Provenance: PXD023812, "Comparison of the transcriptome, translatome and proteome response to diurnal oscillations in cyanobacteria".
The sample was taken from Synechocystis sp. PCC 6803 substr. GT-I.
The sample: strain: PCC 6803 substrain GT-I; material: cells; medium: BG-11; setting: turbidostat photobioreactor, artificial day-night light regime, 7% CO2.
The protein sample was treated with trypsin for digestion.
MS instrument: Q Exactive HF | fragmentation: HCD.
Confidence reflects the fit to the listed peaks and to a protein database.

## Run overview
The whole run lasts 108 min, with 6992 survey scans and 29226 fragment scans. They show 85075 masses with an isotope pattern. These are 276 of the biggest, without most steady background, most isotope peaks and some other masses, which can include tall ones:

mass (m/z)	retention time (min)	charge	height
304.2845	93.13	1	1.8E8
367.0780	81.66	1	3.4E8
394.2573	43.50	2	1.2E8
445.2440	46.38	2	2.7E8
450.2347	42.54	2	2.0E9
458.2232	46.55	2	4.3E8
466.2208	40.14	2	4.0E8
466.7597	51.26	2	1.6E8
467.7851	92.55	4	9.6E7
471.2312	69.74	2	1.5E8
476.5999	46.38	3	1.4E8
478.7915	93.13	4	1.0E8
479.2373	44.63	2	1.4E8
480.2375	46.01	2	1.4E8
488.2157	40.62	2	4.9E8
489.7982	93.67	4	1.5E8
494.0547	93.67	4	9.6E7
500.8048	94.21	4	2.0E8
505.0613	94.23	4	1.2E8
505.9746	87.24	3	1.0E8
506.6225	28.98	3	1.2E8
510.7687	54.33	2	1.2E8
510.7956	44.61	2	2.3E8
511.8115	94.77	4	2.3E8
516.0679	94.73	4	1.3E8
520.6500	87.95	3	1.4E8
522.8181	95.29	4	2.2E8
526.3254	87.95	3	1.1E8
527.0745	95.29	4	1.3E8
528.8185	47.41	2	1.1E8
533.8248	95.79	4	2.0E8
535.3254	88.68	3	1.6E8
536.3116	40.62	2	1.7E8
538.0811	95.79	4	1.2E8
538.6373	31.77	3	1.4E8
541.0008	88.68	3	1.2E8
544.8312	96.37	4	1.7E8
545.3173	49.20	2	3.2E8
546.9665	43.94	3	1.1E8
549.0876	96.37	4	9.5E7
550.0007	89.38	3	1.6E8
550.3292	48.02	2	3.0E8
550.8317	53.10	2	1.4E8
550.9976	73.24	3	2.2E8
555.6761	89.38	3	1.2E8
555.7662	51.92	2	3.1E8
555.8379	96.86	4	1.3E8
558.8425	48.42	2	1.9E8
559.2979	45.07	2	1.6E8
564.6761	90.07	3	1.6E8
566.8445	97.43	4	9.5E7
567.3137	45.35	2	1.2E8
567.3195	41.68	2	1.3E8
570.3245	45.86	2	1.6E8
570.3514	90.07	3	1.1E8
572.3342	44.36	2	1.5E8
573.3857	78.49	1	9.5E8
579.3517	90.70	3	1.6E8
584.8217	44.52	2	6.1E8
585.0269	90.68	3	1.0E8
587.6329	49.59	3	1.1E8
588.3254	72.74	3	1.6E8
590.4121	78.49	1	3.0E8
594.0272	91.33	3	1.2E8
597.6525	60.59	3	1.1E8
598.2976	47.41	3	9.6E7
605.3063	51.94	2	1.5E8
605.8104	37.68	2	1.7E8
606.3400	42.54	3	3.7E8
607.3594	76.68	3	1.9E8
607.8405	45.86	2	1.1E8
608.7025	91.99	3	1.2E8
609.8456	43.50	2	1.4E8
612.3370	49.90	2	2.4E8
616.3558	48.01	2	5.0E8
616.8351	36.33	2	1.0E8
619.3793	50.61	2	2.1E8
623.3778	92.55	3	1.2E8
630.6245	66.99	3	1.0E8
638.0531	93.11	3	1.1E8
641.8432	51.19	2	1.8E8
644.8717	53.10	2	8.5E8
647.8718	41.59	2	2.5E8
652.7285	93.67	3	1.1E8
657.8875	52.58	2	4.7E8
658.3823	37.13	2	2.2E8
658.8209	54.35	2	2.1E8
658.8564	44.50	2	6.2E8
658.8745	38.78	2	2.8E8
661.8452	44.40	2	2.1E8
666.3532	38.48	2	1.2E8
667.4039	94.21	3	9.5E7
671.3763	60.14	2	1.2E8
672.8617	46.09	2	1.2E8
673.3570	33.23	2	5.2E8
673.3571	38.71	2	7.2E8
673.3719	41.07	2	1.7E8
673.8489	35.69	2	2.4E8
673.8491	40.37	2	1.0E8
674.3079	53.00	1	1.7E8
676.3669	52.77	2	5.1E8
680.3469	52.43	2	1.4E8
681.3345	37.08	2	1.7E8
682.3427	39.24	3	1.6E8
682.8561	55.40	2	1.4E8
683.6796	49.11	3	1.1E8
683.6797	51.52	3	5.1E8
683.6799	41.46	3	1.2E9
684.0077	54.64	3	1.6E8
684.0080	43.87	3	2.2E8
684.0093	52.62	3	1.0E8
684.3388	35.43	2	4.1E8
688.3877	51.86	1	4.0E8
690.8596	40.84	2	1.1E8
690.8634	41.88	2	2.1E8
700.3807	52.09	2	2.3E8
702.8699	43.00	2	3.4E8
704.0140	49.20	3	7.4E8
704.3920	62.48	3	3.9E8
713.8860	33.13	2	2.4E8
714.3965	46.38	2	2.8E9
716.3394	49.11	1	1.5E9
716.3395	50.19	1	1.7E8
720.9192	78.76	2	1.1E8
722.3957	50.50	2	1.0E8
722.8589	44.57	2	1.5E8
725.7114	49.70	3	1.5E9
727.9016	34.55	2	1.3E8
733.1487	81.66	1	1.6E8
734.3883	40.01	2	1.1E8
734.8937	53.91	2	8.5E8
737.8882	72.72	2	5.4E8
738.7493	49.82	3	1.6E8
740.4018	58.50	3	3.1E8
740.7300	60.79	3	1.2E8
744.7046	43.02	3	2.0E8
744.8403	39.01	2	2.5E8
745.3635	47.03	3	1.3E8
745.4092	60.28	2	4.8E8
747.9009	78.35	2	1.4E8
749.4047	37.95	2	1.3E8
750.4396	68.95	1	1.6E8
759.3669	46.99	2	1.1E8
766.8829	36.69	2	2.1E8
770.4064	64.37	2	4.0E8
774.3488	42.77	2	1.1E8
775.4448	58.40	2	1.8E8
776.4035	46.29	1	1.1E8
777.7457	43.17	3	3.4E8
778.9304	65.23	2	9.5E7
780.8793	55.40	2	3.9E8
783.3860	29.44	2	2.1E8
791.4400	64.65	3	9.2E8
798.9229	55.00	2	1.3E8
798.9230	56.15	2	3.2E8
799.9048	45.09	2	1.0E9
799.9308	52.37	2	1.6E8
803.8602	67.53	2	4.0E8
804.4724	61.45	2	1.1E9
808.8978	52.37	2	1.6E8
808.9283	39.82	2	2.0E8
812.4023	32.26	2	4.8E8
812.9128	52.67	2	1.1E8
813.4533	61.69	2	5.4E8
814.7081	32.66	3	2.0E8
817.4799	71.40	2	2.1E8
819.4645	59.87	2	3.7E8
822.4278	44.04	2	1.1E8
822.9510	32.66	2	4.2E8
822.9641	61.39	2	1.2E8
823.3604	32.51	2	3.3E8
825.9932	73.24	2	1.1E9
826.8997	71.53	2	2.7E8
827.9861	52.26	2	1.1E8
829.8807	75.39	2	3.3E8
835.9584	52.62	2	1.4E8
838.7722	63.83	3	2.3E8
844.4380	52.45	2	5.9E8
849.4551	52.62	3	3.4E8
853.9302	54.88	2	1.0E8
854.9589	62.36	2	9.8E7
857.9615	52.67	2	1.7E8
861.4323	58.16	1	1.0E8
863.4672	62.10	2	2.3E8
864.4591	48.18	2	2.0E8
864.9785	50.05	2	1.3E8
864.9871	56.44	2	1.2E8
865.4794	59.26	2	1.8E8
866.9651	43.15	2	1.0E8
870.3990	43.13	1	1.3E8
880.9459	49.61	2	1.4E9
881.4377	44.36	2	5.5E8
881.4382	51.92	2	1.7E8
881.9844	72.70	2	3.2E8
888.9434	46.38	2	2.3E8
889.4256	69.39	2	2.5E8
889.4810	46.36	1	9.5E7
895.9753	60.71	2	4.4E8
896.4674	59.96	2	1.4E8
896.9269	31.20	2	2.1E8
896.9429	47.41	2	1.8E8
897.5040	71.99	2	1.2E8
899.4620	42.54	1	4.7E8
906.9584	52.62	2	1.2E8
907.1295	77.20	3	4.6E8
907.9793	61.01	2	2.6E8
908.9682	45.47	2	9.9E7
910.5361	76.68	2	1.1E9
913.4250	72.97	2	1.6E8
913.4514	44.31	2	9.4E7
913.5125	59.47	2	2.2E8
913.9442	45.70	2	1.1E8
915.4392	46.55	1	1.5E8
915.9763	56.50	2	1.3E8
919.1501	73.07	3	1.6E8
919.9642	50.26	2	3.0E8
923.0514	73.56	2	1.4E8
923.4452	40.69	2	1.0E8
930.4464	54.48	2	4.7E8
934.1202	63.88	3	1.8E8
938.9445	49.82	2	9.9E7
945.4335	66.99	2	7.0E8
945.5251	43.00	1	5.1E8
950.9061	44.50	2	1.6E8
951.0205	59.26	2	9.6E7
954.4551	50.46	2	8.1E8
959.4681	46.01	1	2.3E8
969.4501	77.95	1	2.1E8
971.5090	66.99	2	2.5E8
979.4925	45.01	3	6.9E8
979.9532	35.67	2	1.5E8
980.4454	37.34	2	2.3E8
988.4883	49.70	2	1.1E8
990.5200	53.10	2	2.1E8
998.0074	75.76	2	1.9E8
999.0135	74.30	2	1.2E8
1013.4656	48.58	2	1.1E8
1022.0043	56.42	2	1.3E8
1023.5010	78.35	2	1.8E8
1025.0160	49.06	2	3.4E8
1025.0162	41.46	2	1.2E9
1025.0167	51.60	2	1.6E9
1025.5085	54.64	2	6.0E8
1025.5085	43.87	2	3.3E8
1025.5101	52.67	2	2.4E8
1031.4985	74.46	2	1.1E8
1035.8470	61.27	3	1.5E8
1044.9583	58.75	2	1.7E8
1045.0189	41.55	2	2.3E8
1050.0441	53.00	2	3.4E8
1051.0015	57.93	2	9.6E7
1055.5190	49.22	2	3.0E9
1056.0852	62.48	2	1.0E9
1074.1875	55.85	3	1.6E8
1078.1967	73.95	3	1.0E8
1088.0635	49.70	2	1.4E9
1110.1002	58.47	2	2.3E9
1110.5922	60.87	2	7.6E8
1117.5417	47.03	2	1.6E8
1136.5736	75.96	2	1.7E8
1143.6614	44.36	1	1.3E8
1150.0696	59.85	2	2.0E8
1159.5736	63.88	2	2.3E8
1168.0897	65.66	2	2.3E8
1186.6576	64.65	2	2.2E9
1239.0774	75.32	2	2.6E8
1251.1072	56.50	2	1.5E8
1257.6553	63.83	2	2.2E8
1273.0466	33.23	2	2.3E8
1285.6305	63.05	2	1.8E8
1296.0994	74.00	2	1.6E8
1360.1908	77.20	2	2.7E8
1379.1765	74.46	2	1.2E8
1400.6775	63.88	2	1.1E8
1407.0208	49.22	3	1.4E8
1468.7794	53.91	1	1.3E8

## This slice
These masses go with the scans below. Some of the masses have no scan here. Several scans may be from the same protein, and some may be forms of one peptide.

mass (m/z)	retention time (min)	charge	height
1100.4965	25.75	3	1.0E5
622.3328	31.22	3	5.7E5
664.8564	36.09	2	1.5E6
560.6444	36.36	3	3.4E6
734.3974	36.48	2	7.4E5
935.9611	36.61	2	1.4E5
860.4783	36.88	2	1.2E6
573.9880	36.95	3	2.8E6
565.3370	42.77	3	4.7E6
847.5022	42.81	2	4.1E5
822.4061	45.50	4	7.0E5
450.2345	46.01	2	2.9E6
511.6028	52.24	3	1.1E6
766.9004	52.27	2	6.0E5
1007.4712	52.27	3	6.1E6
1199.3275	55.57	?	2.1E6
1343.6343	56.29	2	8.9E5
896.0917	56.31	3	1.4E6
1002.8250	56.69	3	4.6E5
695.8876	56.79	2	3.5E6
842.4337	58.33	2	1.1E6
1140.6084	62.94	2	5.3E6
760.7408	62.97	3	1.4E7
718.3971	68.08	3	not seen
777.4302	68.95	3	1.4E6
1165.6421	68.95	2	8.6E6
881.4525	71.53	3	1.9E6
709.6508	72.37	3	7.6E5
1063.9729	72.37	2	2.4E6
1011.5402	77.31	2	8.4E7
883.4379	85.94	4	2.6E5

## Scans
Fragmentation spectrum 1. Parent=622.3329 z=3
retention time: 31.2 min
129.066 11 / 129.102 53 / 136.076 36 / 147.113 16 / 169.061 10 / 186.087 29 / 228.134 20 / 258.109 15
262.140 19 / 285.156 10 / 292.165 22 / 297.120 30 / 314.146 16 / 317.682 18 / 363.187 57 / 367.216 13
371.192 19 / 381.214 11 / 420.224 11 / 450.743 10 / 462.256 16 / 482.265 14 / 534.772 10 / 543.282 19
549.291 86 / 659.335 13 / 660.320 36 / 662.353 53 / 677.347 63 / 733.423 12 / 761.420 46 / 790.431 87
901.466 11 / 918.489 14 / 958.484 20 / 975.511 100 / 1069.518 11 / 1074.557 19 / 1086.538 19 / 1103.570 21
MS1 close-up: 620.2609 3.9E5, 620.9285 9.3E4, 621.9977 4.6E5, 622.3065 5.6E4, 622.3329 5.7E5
Peak annotations:
  147.113 y1
  262.140 y2
  363.187 y3
  462.256 y4
  549.291 y5
  677.347 y6
  790.431 y7
  918.489 y8
  975.511 y9
  1103.570 y10
  292.165 b2
  420.224 b3
  662.353 b5
  761.420 b6
  381.214 b6^2
  1074.557 b9
  129.102 y1-H2O
  659.335 y6-H2O
  660.320 y6-NH3
  901.466 y8-NH3
  450.743 y8-H2O^2
  958.484 y9-NH3
  1086.538 y10-NH3
  543.282 y10-H2O^2
  733.423 a6
  186.087 int(QG)
  228.134 int(VQ)
  258.109 int(QE)
  285.156 int(VQG)
  314.146 int(QGQ)
  371.192 int(QEL)
  136.076 immonium Y
Putative peptide: YKQELVQGQLQSVTDK with an M+1 precursor [99%]
Protein: Low-affinity Na(+)/H(+) antiporter NhaS1 (nhaS1, P73863)

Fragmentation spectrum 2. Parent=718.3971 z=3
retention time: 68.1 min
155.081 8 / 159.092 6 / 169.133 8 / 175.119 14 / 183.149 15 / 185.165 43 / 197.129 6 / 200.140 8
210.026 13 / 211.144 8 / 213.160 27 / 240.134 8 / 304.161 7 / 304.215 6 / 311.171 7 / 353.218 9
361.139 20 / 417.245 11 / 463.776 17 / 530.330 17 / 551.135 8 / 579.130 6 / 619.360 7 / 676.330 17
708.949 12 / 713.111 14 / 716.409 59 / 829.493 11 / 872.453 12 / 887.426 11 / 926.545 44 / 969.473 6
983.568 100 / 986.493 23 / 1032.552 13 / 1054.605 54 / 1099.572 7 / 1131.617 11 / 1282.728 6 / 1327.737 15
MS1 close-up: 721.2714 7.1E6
Peak annotations:
  175.119 y1
  304.161 y2
  417.245 y3
  530.330 y4
  716.409 y5
  829.493 y6
  926.545 y7
  463.776 y7^2
  983.568 y8
  1054.605 y9
  213.160 b2
  676.330 b6
  872.453 b8
  986.493 b9
  1099.572 b10
  969.473 b9-NH3
  185.165 a2
  155.081 int(GP)
  169.133 int(PV-CO)
  183.149 int(PI-CO)
  197.129 int(PV)
  211.144 int(PI)
  311.171 int(PVN)
  159.092 immonium W
Putative peptide: VIYDQGPVNLAGPIWLLER [99%]
Protein: Sulfate adenylyltransferase (sat, P74241)

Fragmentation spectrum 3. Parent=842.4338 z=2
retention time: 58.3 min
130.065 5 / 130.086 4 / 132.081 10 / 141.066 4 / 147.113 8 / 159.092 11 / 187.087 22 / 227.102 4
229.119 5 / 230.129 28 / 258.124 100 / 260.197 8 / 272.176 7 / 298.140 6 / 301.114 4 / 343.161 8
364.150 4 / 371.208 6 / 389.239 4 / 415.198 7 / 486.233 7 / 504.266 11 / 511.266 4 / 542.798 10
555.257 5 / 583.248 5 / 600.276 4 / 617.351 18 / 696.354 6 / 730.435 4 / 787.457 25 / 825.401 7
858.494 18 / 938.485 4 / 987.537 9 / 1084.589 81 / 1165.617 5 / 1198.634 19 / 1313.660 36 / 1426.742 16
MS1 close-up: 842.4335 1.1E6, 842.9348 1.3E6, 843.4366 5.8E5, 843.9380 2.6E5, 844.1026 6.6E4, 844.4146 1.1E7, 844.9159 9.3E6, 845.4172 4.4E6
Peak annotations:
  147.113 y1
  260.197 y2
  389.239 y3
  504.266 y4
  617.351 y5
  730.435 y6
  787.457 y7
  858.494 y8
  987.537 y9
  1084.589 y10
  542.798 y10^2
  1198.634 y11
  1313.660 y12
  1426.742 y13
  258.124 b2
  371.208 b3
  486.233 b4
  600.276 b5
  130.086 y1-NH3
  583.248 b5-NH3
  230.129 a2
  227.102 int(PE)
  229.119 int(ID)
  298.140 int(PEA)
  343.161 int(IDN)
  415.198 int(WID)
  159.092 immonium W
Putative peptide: AWIDNPEAGILDEIK [99%]
Protein: Slr0589 protein (slr0589, P74727)

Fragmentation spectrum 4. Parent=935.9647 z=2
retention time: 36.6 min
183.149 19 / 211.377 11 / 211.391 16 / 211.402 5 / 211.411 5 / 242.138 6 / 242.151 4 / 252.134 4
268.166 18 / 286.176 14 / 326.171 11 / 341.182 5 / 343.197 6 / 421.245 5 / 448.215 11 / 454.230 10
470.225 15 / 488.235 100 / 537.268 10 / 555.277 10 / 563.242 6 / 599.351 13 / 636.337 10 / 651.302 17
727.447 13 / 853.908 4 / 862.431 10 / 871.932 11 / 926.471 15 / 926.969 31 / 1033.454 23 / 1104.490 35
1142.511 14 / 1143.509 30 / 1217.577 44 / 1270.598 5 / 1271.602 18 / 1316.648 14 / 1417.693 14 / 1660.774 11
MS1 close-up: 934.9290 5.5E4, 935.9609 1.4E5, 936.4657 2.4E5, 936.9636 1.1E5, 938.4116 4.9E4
Peak annotations:
  448.215 y4
  563.242 y5
  1033.454 y9
  1104.490 y10
  1217.577 y11
  1316.648 y12
  1417.693 y13
  1660.774 y15
  326.171 b3
  454.230 b4
  555.277 b5
  537.268 b5-H2O
  636.337 b6-H2O
  183.149 a2
Putative peptide: PIDQTVLANEQVDSEGR [99%]
Protein: Leucine--tRNA ligase (leuS, P73274)

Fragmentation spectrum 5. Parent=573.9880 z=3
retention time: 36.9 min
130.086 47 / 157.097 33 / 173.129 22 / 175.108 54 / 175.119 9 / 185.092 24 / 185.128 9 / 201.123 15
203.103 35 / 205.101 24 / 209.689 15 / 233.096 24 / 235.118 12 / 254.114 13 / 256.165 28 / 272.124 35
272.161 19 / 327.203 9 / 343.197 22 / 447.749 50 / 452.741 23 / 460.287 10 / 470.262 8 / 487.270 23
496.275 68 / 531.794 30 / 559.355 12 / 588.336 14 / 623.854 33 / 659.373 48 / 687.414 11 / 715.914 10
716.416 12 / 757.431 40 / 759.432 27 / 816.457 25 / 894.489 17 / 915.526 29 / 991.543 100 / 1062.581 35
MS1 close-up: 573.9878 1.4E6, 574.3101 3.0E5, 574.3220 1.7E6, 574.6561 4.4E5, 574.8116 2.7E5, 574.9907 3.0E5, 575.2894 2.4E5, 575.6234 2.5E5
Peak annotations:
  175.119 y1
  757.431 y7
  894.489 y8
  447.749 y8^2
  991.543 y9
  496.275 y9^2
  1062.581 y10
  531.794 y10^2
  588.336 y11^2
  623.854 y12^2
  659.373 y13^2
  715.914 y14^2
  759.432 y15^2
  203.103 b2
  185.092 b2-H2O
  272.124 b3-H2O
  175.108 a2
  173.129 int(SL-CO)
  185.128 int(LA)
  201.123 int(SL)
  235.118 int(PH)
  256.165 int(LAA)
  272.161 int(SLA)
  327.203 int(AAIA)
  343.197 int(SLAA)
  716.416 y14^2 iso1
Putative peptide: TTSLAAIAPHGGQLINR [99%]
Protein: Sulfate adenylyltransferase (sat, P74241)

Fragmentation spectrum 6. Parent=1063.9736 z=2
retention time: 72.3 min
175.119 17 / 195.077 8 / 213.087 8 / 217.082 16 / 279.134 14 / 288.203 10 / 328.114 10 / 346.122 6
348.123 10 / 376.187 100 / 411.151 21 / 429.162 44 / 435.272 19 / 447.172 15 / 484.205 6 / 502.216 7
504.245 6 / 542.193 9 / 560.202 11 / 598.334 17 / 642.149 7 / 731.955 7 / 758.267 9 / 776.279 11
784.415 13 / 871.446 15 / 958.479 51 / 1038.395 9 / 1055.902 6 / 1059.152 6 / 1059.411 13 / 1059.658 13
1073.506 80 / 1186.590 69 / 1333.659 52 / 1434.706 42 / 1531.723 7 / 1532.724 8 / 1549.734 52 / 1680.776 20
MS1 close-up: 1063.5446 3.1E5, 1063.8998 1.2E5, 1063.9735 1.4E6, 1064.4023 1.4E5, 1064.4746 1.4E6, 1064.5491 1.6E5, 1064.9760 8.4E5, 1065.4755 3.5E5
Peak annotations:
  175.119 y1
  288.203 y2
  435.272 y3
  598.334 y4
  784.415 y5
  871.446 y6
  958.479 y7
  1073.506 y8
  1186.590 y9
  1333.659 y10
  1434.706 y11
  1549.734 y12
  1680.776 y13
  346.122 b3
  447.172 b4
  1531.723 y12-H2O
  213.087 b2-H2O
  328.114 b3-H2O
  429.162 b4-H2O
  560.202 b5-H2O
  776.279 b7-H2O
  217.082 int(TD)
  348.123 int(DTM)
  376.187 int(FID)
  1532.724 y12-H2O iso1
Putative peptide: ETDTMDTFIDSSWYFLR [99%]
Protein: Leucine--tRNA ligase (leuS, P73274)

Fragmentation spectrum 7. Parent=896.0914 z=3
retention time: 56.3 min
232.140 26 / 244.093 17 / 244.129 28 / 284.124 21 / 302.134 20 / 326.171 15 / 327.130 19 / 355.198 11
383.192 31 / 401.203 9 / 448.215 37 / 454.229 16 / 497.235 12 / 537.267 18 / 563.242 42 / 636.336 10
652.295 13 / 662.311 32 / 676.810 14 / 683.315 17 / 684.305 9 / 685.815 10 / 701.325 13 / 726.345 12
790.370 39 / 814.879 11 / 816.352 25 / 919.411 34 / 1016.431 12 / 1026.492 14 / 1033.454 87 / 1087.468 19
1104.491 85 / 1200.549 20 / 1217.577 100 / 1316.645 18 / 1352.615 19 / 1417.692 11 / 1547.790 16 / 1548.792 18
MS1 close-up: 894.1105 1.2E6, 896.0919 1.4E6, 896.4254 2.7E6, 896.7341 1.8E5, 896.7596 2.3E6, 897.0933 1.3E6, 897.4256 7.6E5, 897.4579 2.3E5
Compared with scan 4, this peptide measures about 815.34 Da heavier. The peaks in common include that scan's y4, y5, y9, y10, y11, y12 and y13.
Peak annotations:
  232.140 y2
  448.215 y4
  563.242 y5
  662.311 y6
  790.370 y7
  919.411 y8
  1033.454 y9
  1104.491 y10
  1217.577 y11
  1316.645 y12
  1417.692 y13
  302.134 b3
  401.203 b4
  701.325 b6
  816.352 b7
  1026.492 b9
  1016.431 y9-NH3
  1087.468 y10-NH3
  1200.549 y11-NH3
  284.124 b3-H2O
  383.192 b4-H2O
  497.235 b5-H2O
  683.315 b6-H2O
  684.305 b6-NH3
  1352.615 b12-H2O
  244.093 int(DQ)
  326.171 int(DPI)
  454.229 int(PIDQ)
Putative peptide: EATVNWDPIDQTVLANEQVDSEGR [99%]
Protein: Leucine--tRNA ligase (leuS, P73274)

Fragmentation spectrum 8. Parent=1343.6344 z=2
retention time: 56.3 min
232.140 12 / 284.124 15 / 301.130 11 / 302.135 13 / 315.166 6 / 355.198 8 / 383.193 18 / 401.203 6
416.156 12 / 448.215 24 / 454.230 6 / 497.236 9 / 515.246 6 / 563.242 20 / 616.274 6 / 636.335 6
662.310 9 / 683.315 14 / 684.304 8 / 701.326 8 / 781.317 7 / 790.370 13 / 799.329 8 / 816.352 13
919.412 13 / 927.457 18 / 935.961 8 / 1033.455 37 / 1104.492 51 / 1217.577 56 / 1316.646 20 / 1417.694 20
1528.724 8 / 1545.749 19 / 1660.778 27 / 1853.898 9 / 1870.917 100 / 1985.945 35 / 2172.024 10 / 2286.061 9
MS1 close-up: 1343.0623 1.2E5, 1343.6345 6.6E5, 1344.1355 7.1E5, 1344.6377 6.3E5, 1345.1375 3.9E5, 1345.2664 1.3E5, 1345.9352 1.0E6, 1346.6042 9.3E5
The same neutral mass as scan 7, in a different charge state and at about the same time. Shared peaks include that scan's y6, y7, y8, y9, y10, y11, y12 and y13.
Peak annotations:
  232.140 y2
  448.215 y4
  563.242 y5
  662.310 y6
  790.370 y7
  919.412 y8
  1033.455 y9
  1104.492 y10
  1217.577 y11
  1316.646 y12
  1417.694 y13
  1545.749 y14
  1660.778 y15
  1870.917 y17
  935.961 y17^2
  1985.945 y18
  2172.024 y19
  2286.061 y20
  302.135 b3
  401.203 b4
  515.246 b5
  701.326 b6
  816.352 b7
  1528.724 y14-NH3
  1853.898 y17-NH3
  927.457 y17-NH3^2
  284.124 b3-H2O
  383.193 b4-H2O
  497.236 b5-H2O
  683.315 b6-H2O
  684.304 b6-NH3
  799.329 b7-NH3
  301.130 int(NW)
  315.166 int(TVN)
  416.156 int(NWD)
  454.230 int(PIDQ)
Putative peptide: EATVNWDPIDQTVLANEQVDSEGR [99%]
Protein: Leucine--tRNA ligase (leuS, P73274)

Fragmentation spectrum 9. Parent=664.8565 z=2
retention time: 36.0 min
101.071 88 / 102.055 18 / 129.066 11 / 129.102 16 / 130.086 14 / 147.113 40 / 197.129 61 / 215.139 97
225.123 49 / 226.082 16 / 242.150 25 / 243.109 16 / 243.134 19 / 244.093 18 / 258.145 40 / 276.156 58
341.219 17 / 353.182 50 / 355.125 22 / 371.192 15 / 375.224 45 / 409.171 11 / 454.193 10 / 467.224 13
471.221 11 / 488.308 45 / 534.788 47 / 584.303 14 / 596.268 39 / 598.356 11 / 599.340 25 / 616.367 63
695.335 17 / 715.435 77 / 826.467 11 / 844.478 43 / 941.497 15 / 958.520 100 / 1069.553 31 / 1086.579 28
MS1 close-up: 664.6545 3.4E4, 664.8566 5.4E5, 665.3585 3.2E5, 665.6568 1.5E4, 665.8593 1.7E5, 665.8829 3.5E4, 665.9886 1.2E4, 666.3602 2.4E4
Peak annotations:
  147.113 y1
  276.156 y2
  375.224 y3
  488.308 y4
  616.367 y5
  715.435 y6
  844.478 y7
  958.520 y8
  1086.579 y9
  243.134 b2
  371.192 b3
  129.102 y1-H2O
  130.086 y1-NH3
  258.145 y2-H2O
  598.356 y5-H2O
  599.340 y5-NH3
  826.467 y7-H2O
  941.497 y8-NH3
  1069.553 y9-NH3
  534.788 y9-H2O^2
  225.123 b2-H2O
  353.182 b3-H2O
  467.224 b4-H2O
  596.268 b5-H2O
  695.335 b6-H2O
  102.055 a1
  215.139 a2
  226.082 int(NE-H2O)
  242.150 int(LQ)
  243.109 int(QN)
  244.093 int(NE)
  341.219 int(VQL)
  471.221 int(QNEV)
  101.071 immonium Q
Putative peptide: ELQNEVQLVEK [99%]
Protein: Slr0111 protein (slr0111, Q55887)

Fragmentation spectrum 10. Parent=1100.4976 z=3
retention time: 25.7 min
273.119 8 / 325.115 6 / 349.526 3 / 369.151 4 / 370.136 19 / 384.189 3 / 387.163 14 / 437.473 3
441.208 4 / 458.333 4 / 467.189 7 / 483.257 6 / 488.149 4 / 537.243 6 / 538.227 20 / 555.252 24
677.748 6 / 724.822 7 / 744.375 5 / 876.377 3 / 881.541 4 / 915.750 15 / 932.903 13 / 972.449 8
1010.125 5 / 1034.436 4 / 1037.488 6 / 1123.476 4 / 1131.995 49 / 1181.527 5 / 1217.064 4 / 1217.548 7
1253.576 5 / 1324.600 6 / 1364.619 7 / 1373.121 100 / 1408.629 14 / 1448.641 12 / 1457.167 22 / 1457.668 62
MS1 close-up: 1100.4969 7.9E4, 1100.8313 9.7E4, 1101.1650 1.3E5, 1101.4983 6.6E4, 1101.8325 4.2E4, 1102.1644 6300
Peak annotations:
  744.375 y6
  1448.641 y14
  724.822 y14^2
  932.903 y18^2
  1131.995 y22^2
  1181.527 y23^2
  1324.600 y27^2
  1373.121 y28^2
  1408.629 y29^2
  1457.167 y30^2
  273.119 b4
  387.163 b5
  555.252 b7
  1123.476 y22-NH3^2
  369.151 b5-H2O
  370.136 b5-NH3
  467.189 b6-NH3
  537.243 b7-H2O
  538.227 b7-NH3
  384.189 int(PGSAA)
  483.257 int(PGSAAV)
  1457.668 y30^2 iso1
Putative peptide: SGGANPAPGSAAVPVSN(+0.98)NTSNSSPSSSGN(+0.98)RSPNDR [45%] or SGGANPAPGSAAVPVSNNTSN(+0.98)SSPSSSGN(+0.98)RSPNDR [40%] or none of these [15%]
The site of the modification is ambiguous.
Protein: N-acetylmuramoyl-L-alanine amidase (amiA, P73736)

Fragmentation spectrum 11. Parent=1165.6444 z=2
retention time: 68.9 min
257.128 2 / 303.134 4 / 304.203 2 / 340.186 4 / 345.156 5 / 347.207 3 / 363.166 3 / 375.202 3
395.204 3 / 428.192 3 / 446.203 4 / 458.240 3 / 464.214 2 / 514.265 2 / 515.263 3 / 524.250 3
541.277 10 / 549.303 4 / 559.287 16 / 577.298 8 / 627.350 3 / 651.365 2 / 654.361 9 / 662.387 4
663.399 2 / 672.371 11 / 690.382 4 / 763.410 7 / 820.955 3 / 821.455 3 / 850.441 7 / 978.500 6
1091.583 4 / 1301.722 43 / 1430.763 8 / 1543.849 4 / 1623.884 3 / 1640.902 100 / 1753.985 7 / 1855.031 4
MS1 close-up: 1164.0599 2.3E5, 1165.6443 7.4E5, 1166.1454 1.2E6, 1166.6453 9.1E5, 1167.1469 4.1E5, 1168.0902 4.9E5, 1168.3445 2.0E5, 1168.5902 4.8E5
Peak annotations:
  395.204 y3
  763.410 y7
  850.441 y8
  978.500 y9
  1091.583 y10
  1301.722 y12
  651.365 y12^2
  1430.763 y13
  1543.849 y14
  1640.902 y15
  820.955 y15^2
  1753.985 y16
  1855.031 y17
  375.202 b4
  577.298 b6
  690.382 b7
  1623.884 y15-NH3
  458.240 b5-H2O
  559.287 b6-H2O
  672.371 b7-H2O
  347.207 a4
  549.303 a6
  662.387 a7
  340.186 int(PLE)
  363.166 int(GGFT)
  821.455 y15^2 iso1
Putative peptide: IGGFTTLPLEPLLQSPASLGYR [99%]
Protein: Uncharacterized RNA methyltransferase sll1967 (sll1967, P73374)

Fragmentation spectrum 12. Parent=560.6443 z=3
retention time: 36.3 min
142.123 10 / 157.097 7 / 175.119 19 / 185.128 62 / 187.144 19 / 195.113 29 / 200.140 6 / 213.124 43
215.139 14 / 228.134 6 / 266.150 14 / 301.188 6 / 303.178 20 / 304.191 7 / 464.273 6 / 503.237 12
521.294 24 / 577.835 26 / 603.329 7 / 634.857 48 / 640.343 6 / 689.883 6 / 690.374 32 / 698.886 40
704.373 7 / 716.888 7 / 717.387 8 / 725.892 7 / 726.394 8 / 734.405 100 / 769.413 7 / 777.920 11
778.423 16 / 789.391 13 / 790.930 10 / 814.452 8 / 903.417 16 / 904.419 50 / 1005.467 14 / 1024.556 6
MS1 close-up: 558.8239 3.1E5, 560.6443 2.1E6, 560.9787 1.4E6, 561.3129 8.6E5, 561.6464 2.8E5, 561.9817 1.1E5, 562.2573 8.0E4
Peak annotations: no assignments
Putative peptide: no peptide assigned

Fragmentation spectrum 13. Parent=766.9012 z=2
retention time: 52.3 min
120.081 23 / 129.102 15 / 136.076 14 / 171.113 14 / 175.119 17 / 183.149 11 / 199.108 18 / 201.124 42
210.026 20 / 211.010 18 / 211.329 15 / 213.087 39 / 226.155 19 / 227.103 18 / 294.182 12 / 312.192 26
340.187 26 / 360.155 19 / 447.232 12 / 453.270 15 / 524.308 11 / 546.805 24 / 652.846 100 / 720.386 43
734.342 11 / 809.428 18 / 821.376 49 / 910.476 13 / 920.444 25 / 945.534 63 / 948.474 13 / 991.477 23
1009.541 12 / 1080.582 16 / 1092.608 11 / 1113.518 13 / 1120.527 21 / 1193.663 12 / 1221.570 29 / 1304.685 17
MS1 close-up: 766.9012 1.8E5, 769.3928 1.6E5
Peak annotations:
  175.119 y1
  720.386 y6
  945.534 y8
  1092.608 y9
  546.805 y9^2
  1304.685 y11
  652.846 y11^2
  910.476 b8
  1080.582 b10
  447.232 b8-NH3^2
  201.124 a2
  171.113 int(GI)
  213.087 int(PD)
  226.155 int(PK)
  360.155 int(PDF)
  120.081 immonium F
Putative peptide: DIPDFPKPGIMFR [99%]
Protein: Adenine phosphoribosyltransferase (apt, P73935)

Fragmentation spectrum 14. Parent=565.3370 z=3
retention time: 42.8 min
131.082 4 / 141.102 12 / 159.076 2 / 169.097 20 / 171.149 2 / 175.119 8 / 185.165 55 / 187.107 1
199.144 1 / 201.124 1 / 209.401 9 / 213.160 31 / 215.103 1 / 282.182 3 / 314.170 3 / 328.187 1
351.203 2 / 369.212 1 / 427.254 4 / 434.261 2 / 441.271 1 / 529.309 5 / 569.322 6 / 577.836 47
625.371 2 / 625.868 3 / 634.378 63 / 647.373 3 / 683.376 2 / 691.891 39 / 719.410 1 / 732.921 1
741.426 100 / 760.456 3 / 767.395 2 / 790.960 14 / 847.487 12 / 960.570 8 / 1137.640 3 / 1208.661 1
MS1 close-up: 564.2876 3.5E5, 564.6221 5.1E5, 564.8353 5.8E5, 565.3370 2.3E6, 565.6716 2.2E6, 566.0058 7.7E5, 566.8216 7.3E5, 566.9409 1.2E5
Peak annotations:
  175.119 y1
  529.309 y5
  577.836 y11^2
  634.378 y12^2
  691.891 y13^2
  741.426 y14^2
  790.960 y15^2
  213.160 b2
  427.254 b4
  441.271 y8-H2O^2
  1137.640 y11-NH3
  569.322 y11-NH3^2
  625.371 y12-H2O^2
  625.868 y12-NH3^2
  683.376 y13-NH3^2
  185.165 a2
  131.082 int(GT-CO)
  159.076 int(GT)
  171.149 int(VV-CO)
  187.107 int(VD-CO)
  199.144 int(VV)
  201.124 int(TV)
  215.103 int(VD)
  314.170 int(VVD)
  328.187 int(VDL)
  369.212 int(LPGT)
Putative peptide: IVVDLPGTTLRGPTVR [90%]
Protein: N-acetylmuramoyl-L-alanine amidase (amiA, P73736)

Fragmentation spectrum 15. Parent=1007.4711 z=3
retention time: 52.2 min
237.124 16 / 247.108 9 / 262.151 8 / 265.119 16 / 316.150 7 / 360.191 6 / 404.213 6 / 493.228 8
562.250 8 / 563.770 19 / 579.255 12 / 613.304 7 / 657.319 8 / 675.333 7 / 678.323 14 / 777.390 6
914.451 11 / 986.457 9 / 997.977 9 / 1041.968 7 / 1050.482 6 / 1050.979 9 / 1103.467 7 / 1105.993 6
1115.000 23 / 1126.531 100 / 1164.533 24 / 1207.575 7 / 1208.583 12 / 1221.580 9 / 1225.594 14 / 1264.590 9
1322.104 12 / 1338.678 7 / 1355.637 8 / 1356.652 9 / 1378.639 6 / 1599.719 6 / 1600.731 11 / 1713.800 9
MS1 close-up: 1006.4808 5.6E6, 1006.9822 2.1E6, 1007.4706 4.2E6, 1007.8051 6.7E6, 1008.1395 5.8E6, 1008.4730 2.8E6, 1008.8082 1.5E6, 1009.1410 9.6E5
Peak annotations:
  262.151 y2
  579.255 y5
  678.323 y6
  777.390 y7
  914.451 y8
  1126.531 y10
  563.770 y10^2
  1225.594 y11
  613.304 y11^2
  1338.678 y12
  986.457 y17^2
  1050.482 y18^2
  1115.000 y19^2
  1164.533 y20^2
  1264.590 y22^2
  1322.104 y23^2
  1378.639 y24^2
  265.119 b2
  493.228 b4
  1221.580 b21^2
  1208.583 y11-NH3
  1041.968 y18-NH3^2
  1105.993 y19-H2O^2
  247.108 b2-H2O
  360.191 b3-H2O
  562.250 b5-H2O
  675.333 b6-H2O
  237.124 a2
  316.150 int(IDS)
  1050.979 y18^2 iso1
Putative peptide: YTIDSLVEQC(+57.02)ESQELVPDHVVGMESR [99%]
Protein: Adenine phosphoribosyltransferase (apt, P73935)

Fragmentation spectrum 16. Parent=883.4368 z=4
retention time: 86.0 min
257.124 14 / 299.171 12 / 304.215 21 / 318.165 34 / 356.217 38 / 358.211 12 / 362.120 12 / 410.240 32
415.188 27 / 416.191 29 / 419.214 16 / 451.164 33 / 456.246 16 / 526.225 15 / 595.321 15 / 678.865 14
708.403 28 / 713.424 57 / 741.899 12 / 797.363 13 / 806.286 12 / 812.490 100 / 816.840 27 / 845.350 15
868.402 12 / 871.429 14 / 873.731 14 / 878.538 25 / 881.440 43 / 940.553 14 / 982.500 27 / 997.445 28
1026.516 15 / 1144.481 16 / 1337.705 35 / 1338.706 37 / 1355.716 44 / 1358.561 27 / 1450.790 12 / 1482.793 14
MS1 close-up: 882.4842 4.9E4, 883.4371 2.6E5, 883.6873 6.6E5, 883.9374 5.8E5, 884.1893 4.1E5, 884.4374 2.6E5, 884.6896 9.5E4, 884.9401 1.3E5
Peak annotations:
  318.165 y3
  419.214 y4
  356.217 b3
  713.424 b6
  812.490 b7
  940.553 b8
  1355.716 b12
  1337.705 b12-H2O
  1338.706 b12-NH3
  1450.790 b13-H2O
  257.124 int(GQA)
  299.171 int(VQA)
  358.211 int(PFL)
  410.240 int(PAAVA)
Putative peptide: LLEPFLVQADQTILGQAPAAVAEEEAEM(+15.99)MTLGE [35%] or LLEPFLVQADQTILGQAPAAVAEEEAEMM(+15.99)TLGE [25%] or none of these [40%]
The site of the modification is ambiguous.
Protein: Slr0146 protein (slr0146, P74445), if the peptide is right

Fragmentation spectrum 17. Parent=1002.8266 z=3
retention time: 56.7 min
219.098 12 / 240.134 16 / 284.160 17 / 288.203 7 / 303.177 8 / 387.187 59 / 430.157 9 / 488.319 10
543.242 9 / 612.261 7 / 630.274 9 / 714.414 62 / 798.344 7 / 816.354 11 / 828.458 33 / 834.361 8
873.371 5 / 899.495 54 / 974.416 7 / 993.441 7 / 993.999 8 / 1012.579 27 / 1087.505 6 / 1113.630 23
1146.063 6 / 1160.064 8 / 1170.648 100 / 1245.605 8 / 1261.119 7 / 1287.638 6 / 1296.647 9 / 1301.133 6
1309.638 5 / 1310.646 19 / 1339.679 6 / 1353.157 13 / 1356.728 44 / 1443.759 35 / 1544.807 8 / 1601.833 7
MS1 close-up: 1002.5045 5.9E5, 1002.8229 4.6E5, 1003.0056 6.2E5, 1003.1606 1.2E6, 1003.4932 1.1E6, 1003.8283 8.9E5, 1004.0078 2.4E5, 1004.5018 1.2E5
Peak annotations:
  219.098 y2
  387.187 y4
  1245.605 y23^2
  1309.638 y24^2
  1353.157 y25^2
  1261.119 b23^2
  1310.646 b24^2
  1544.807 y15-NH3
  1301.133 y24-NH3^2
  284.160 b3-H2O
  240.134 int(PAA)
Putative peptide: TSLSQDEES(+27.99)QLQAVLDRHGLLDGVPAAE [30%] or none of these [70%]
Protein: Sll1106 protein (sll1106, P74720), if the peptide is right

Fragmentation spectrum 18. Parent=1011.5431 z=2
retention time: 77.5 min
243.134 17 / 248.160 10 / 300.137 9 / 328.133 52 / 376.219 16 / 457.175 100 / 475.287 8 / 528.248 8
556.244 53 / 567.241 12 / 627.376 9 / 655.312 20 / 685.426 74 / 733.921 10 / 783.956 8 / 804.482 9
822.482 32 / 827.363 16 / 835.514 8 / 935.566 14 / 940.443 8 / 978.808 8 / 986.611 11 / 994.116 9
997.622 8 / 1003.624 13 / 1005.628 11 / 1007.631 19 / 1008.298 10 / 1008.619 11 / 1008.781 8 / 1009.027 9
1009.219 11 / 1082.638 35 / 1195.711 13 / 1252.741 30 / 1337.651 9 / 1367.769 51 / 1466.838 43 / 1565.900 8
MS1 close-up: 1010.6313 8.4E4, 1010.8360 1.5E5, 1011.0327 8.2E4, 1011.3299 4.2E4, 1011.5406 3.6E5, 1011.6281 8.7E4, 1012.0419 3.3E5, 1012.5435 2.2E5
Peak annotations:
  248.160 y2
  376.219 y4
  475.287 y5
  685.426 y7
  822.482 y8
  935.566 y9
  1082.638 y10
  1195.711 y11
  1252.741 y12
  1367.769 y13
  1466.838 y14
  733.921 y14^2
  1565.900 y15
  328.133 b3
  457.175 b4
  556.244 b5
  655.312 b6
  827.363 b8
  940.443 b9
  1337.651 b12
  300.137 a3
  528.248 a5
  243.134 int(LE)
Putative peptide: C(+39.99)ALEVVDGLFLHPLVGATK [70%] or none of these [30%]
Protein: Sulfate adenylyltransferase (sat, P74241), if the peptide is right

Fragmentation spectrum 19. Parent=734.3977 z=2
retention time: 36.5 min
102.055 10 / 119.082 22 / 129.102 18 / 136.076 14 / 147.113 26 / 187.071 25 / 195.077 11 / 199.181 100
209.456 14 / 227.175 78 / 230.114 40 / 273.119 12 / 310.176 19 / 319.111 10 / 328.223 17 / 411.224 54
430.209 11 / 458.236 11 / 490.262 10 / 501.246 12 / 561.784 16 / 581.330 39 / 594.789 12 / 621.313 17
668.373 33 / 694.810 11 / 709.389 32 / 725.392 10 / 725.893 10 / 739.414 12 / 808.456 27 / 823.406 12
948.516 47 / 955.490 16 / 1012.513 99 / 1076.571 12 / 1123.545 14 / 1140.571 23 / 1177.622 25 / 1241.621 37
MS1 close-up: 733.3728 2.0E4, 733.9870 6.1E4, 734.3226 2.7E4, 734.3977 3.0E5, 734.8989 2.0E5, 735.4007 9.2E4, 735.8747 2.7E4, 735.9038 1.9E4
Peak annotations:
  147.113 y1
  310.176 y2
  411.224 y3
  581.330 y5
  709.389 y6
  808.456 y7
  955.490 y8
  1012.513 y9
  1140.571 y10
  1241.621 y11
  621.313 y11^2
  227.175 b2
  328.223 b3
  129.102 y1-H2O
  948.516 y9-CH4SO
  1076.571 y10-CH4SO
  1123.545 y10-NH3
  561.784 y10-H2O^2
  1177.622 y11-CH4SO
  199.181 a2
  725.392 prec-H2O^2
  230.114 int(TQ)
  136.076 immonium Y
  725.893 prec-H2O^2 iso1
Putative peptide: LLTQGM(+15.99)VQGITYK [99%]
Protein: Leucine--tRNA ligase (leuS, P73274)

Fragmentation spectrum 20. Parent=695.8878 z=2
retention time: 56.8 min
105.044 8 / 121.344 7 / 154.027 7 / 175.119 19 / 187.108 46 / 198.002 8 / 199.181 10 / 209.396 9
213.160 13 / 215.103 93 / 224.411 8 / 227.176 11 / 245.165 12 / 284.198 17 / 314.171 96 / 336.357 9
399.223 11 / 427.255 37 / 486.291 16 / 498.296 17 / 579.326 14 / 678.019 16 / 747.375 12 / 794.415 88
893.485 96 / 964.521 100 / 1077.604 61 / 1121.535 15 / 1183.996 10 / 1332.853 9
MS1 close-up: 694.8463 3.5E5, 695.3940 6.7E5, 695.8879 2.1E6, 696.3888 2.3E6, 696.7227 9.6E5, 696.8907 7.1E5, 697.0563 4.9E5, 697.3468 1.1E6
Peak annotations:
  175.119 y1
  579.326 y4
  794.415 y6
  893.485 y7
  964.521 y8
  1077.604 y9
  215.103 b2
  314.171 b3
  427.255 b4
  498.296 b5
  187.108 a2
  213.160 int(VL)
  284.198 int(VLA)
Putative peptide: DVVLAVSQYLQR [99%]
Protein: N-acetylmuramoyl-L-alanine amidase (amiA, P73736)

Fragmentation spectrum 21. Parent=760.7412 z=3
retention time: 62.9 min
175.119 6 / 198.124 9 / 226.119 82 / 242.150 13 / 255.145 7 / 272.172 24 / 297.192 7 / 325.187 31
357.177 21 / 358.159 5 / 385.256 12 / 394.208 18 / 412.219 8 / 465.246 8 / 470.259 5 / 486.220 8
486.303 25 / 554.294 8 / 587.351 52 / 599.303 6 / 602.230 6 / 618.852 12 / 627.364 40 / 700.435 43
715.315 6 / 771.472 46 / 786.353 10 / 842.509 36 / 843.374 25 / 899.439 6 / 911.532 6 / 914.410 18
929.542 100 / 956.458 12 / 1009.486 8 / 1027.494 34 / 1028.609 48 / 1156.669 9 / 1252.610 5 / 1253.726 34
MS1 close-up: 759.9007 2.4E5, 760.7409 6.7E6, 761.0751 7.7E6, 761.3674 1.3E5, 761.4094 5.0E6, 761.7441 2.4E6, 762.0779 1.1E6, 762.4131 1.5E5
Peak annotations:
  175.119 y1
  272.172 y2
  385.256 y3
  486.303 y4
  587.351 y5
  700.435 y6
  771.472 y7
  842.509 y8
  929.542 y9
  1028.609 y10
  1156.669 y11
  1253.726 y12
  627.364 y12^2
  242.150 b2
  357.177 b3
  470.259 b4
  599.303 b5
  843.374 b7
  956.458 b8
  1027.494 b9
  1252.610 b11
  255.145 y2-NH3
  911.532 y9-H2O
  618.852 y12-NH3^2
  1009.486 b9-H2O
  198.124 int(PQ-CO)
  226.119 int(PQ)
  325.187 int(PQV)
  358.159 int(DLE)
  412.219 int(PQVS)
  486.220 int(QDLE)
  554.294 int(PQVSAA)
Putative peptide: IQDLEEDLAPQVSAALTTLPR [99%]
Protein: Slr0111 protein (slr0111, Q55887)

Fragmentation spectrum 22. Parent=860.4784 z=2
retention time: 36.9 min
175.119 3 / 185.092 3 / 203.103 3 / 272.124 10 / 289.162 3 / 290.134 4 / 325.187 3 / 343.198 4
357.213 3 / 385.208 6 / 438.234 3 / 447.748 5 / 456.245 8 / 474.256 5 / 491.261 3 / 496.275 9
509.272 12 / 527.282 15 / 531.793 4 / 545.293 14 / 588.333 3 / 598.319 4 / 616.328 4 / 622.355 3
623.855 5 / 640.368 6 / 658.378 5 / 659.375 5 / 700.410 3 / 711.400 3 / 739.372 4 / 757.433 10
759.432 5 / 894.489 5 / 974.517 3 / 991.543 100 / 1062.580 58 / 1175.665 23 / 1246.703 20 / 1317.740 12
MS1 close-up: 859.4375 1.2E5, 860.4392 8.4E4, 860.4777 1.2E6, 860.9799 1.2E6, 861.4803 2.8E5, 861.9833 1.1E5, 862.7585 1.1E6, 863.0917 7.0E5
The same neutral mass as scan 5, in a different charge state and at about the same time. Recurring here: scan 5's y9, y9^2, y10, y10^2, y11^2, y12^2, y13^2 and y15^2.
Peak annotations:
  175.119 y1
  289.162 y2
  700.410 y6
  757.433 y7
  894.489 y8
  447.748 y8^2
  991.543 y9
  496.275 y9^2
  1062.580 y10
  531.793 y10^2
  1175.665 y11
  588.333 y11^2
  1246.703 y12
  623.855 y12^2
  1317.740 y13
  659.375 y13^2
  759.432 y15^2
  203.103 b2
  290.134 b3
  474.256 b5
  545.293 b6
  658.378 b7
  974.517 y9-NH3
  185.092 b2-H2O
  272.124 b3-H2O
  385.208 b4-H2O
  456.245 b5-H2O
  527.282 b6-H2O
  640.368 b7-H2O
  711.400 b8-H2O
  343.198 int(SLAA)
Putative peptide: TTSLAAIAPHGGQLINR [99%]
Protein: Sulfate adenylyltransferase (sat, P74241)

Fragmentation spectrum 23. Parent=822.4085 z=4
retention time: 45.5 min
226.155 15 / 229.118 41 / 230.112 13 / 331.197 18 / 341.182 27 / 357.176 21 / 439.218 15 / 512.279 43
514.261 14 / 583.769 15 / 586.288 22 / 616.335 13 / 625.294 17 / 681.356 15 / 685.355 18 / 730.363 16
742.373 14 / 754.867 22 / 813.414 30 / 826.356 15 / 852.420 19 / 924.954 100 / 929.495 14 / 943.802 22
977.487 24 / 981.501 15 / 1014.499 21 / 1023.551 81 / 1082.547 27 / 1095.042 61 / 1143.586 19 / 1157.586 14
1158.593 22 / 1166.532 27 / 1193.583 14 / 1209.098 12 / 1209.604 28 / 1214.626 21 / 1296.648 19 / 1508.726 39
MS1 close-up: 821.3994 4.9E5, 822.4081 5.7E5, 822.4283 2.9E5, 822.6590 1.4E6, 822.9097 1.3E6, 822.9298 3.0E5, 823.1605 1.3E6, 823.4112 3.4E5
Peak annotations:
  439.218 y3
  586.288 y4
  685.355 y5
  813.414 y6
  1023.551 y8
  512.279 y8^2
  1296.648 y11
  1508.726 y13
  754.867 y13^2
  924.954 y16^2
  1095.042 y19^2
  730.363 y19^3
  1209.098 y21^2
  943.802 y25^3
  977.487 y26^3
  229.118 b2
  357.176 b3
  625.294 b6-H2O
  852.420 b8-H2O
  226.155 int(PK)
  230.112 int(QT)
  341.182 int(DPK)
  681.356 int(PKDPKD)
  1209.604 y21^2 iso1
Putative peptide: DLQTGQQVIDPKDPKDPDSGEPLQVFYEK [98%]
Protein: Leucine--tRNA ligase (leuS, P73274)

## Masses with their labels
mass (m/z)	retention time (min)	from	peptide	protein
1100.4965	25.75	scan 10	SGGANPAPGSAAVPVSN(+0.98)NTSNSSPSSSGN(+0.98)RSPNDR (site uncertain)	amiA
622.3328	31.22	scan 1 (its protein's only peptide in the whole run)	YKQELVQGQLQSVTDK with an M+1 precursor	nhaS1 (rests on one peptide)
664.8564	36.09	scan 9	ELQNEVQLVEK	Slr0111 protein (Q55887)
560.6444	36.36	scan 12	no label	-
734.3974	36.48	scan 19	LLTQGM(+15.99)VQGITYK	leuS
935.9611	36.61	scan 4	PIDQTVLANEQVDSEGR	leuS
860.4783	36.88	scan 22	TTSLAAIAPHGGQLINR	sat
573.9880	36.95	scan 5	TTSLAAIAPHGGQLINR	sat
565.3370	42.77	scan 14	IVVDLPGTTLRGPTVR	amiA
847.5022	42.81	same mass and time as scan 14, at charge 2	IVVDLPGTTLRGPTVR	amiA
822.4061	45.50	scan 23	DLQTGQQVIDPKDPKDPDSGEPLQVFYEK	leuS
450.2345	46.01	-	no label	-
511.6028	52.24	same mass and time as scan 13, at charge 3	DIPDFPKPGIMFR	apt
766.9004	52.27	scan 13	DIPDFPKPGIMFR	apt
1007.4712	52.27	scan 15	YTIDSLVEQC(+57.02)ESQELVPDHVVGMESR	apt
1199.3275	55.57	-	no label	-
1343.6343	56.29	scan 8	EATVNWDPIDQTVLANEQVDSEGR	leuS
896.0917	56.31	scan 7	EATVNWDPIDQTVLANEQVDSEGR	leuS
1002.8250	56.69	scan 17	TSLSQDEES(+27.99)QLQAVLDRHGLLDGVPAAE (only a guess)	Sll1106 protein (P74720), if the peptide is right
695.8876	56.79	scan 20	DVVLAVSQYLQR	amiA
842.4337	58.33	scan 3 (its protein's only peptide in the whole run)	AWIDNPEAGILDEIK	Slr0589 protein (P74727) (rests on one peptide)
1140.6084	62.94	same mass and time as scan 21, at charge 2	IQDLEEDLAPQVSAALTTLPR	Slr0111 protein (Q55887)
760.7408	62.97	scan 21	IQDLEEDLAPQVSAALTTLPR	Slr0111 protein (Q55887)
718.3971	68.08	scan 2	VIYDQGPVNLAGPIWLLER	sat
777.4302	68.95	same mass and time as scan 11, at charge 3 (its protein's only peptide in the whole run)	IGGFTTLPLEPLLQSPASLGYR	sll1967 (rests on one peptide)
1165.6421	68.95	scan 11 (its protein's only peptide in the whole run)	IGGFTTLPLEPLLQSPASLGYR	sll1967 (rests on one peptide)
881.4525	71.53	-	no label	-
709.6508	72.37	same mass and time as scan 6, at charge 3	ETDTMDTFIDSSWYFLR	leuS
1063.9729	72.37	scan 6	ETDTMDTFIDSSWYFLR	leuS
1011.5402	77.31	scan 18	C(+39.99)ALEVVDGLFLHPLVGATK (uncertain)	sat, if the peptide is right
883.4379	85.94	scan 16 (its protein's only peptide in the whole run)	LLEPFLVQADQTILGQAPAAVAEEEAEM(+15.99)MTLGE (only a guess)	Slr0146 protein (P74445), if the peptide is right (rests on one peptide)

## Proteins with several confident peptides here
- Scans 2, 5 and 22: 2 peptides of Sulfate adenylyltransferase (sat, P74241). These scans cover residues 2-18 and 148-166 of its 390 residues. Scan 18 may belong here too.
- Scans 4, 6, 7, 8, 19 and 23: 5 peptides of Leucine--tRNA ligase (leuS, P73274). These scans cover residues 153-176, 493-509, 570-582 and 594-622 of its 869 residues.
- Scans 9 and 21: 2 peptides of Slr0111 protein (slr0111, Q55887). These scans cover residues 99-109 and 128-148 of its 173 residues.
- Scans 10, 14 and 20: 3 peptides of N-acetylmuramoyl-L-alanine amidase (amiA, P73736). These scans cover residues 59-74, 268-302 and 499-510 of its 649 residues.
- Scans 13 and 15: 2 peptides of Adenine phosphoribosyltransferase (apt, P73935). These scans cover residues 9-21 and 35-60 of its 172 residues.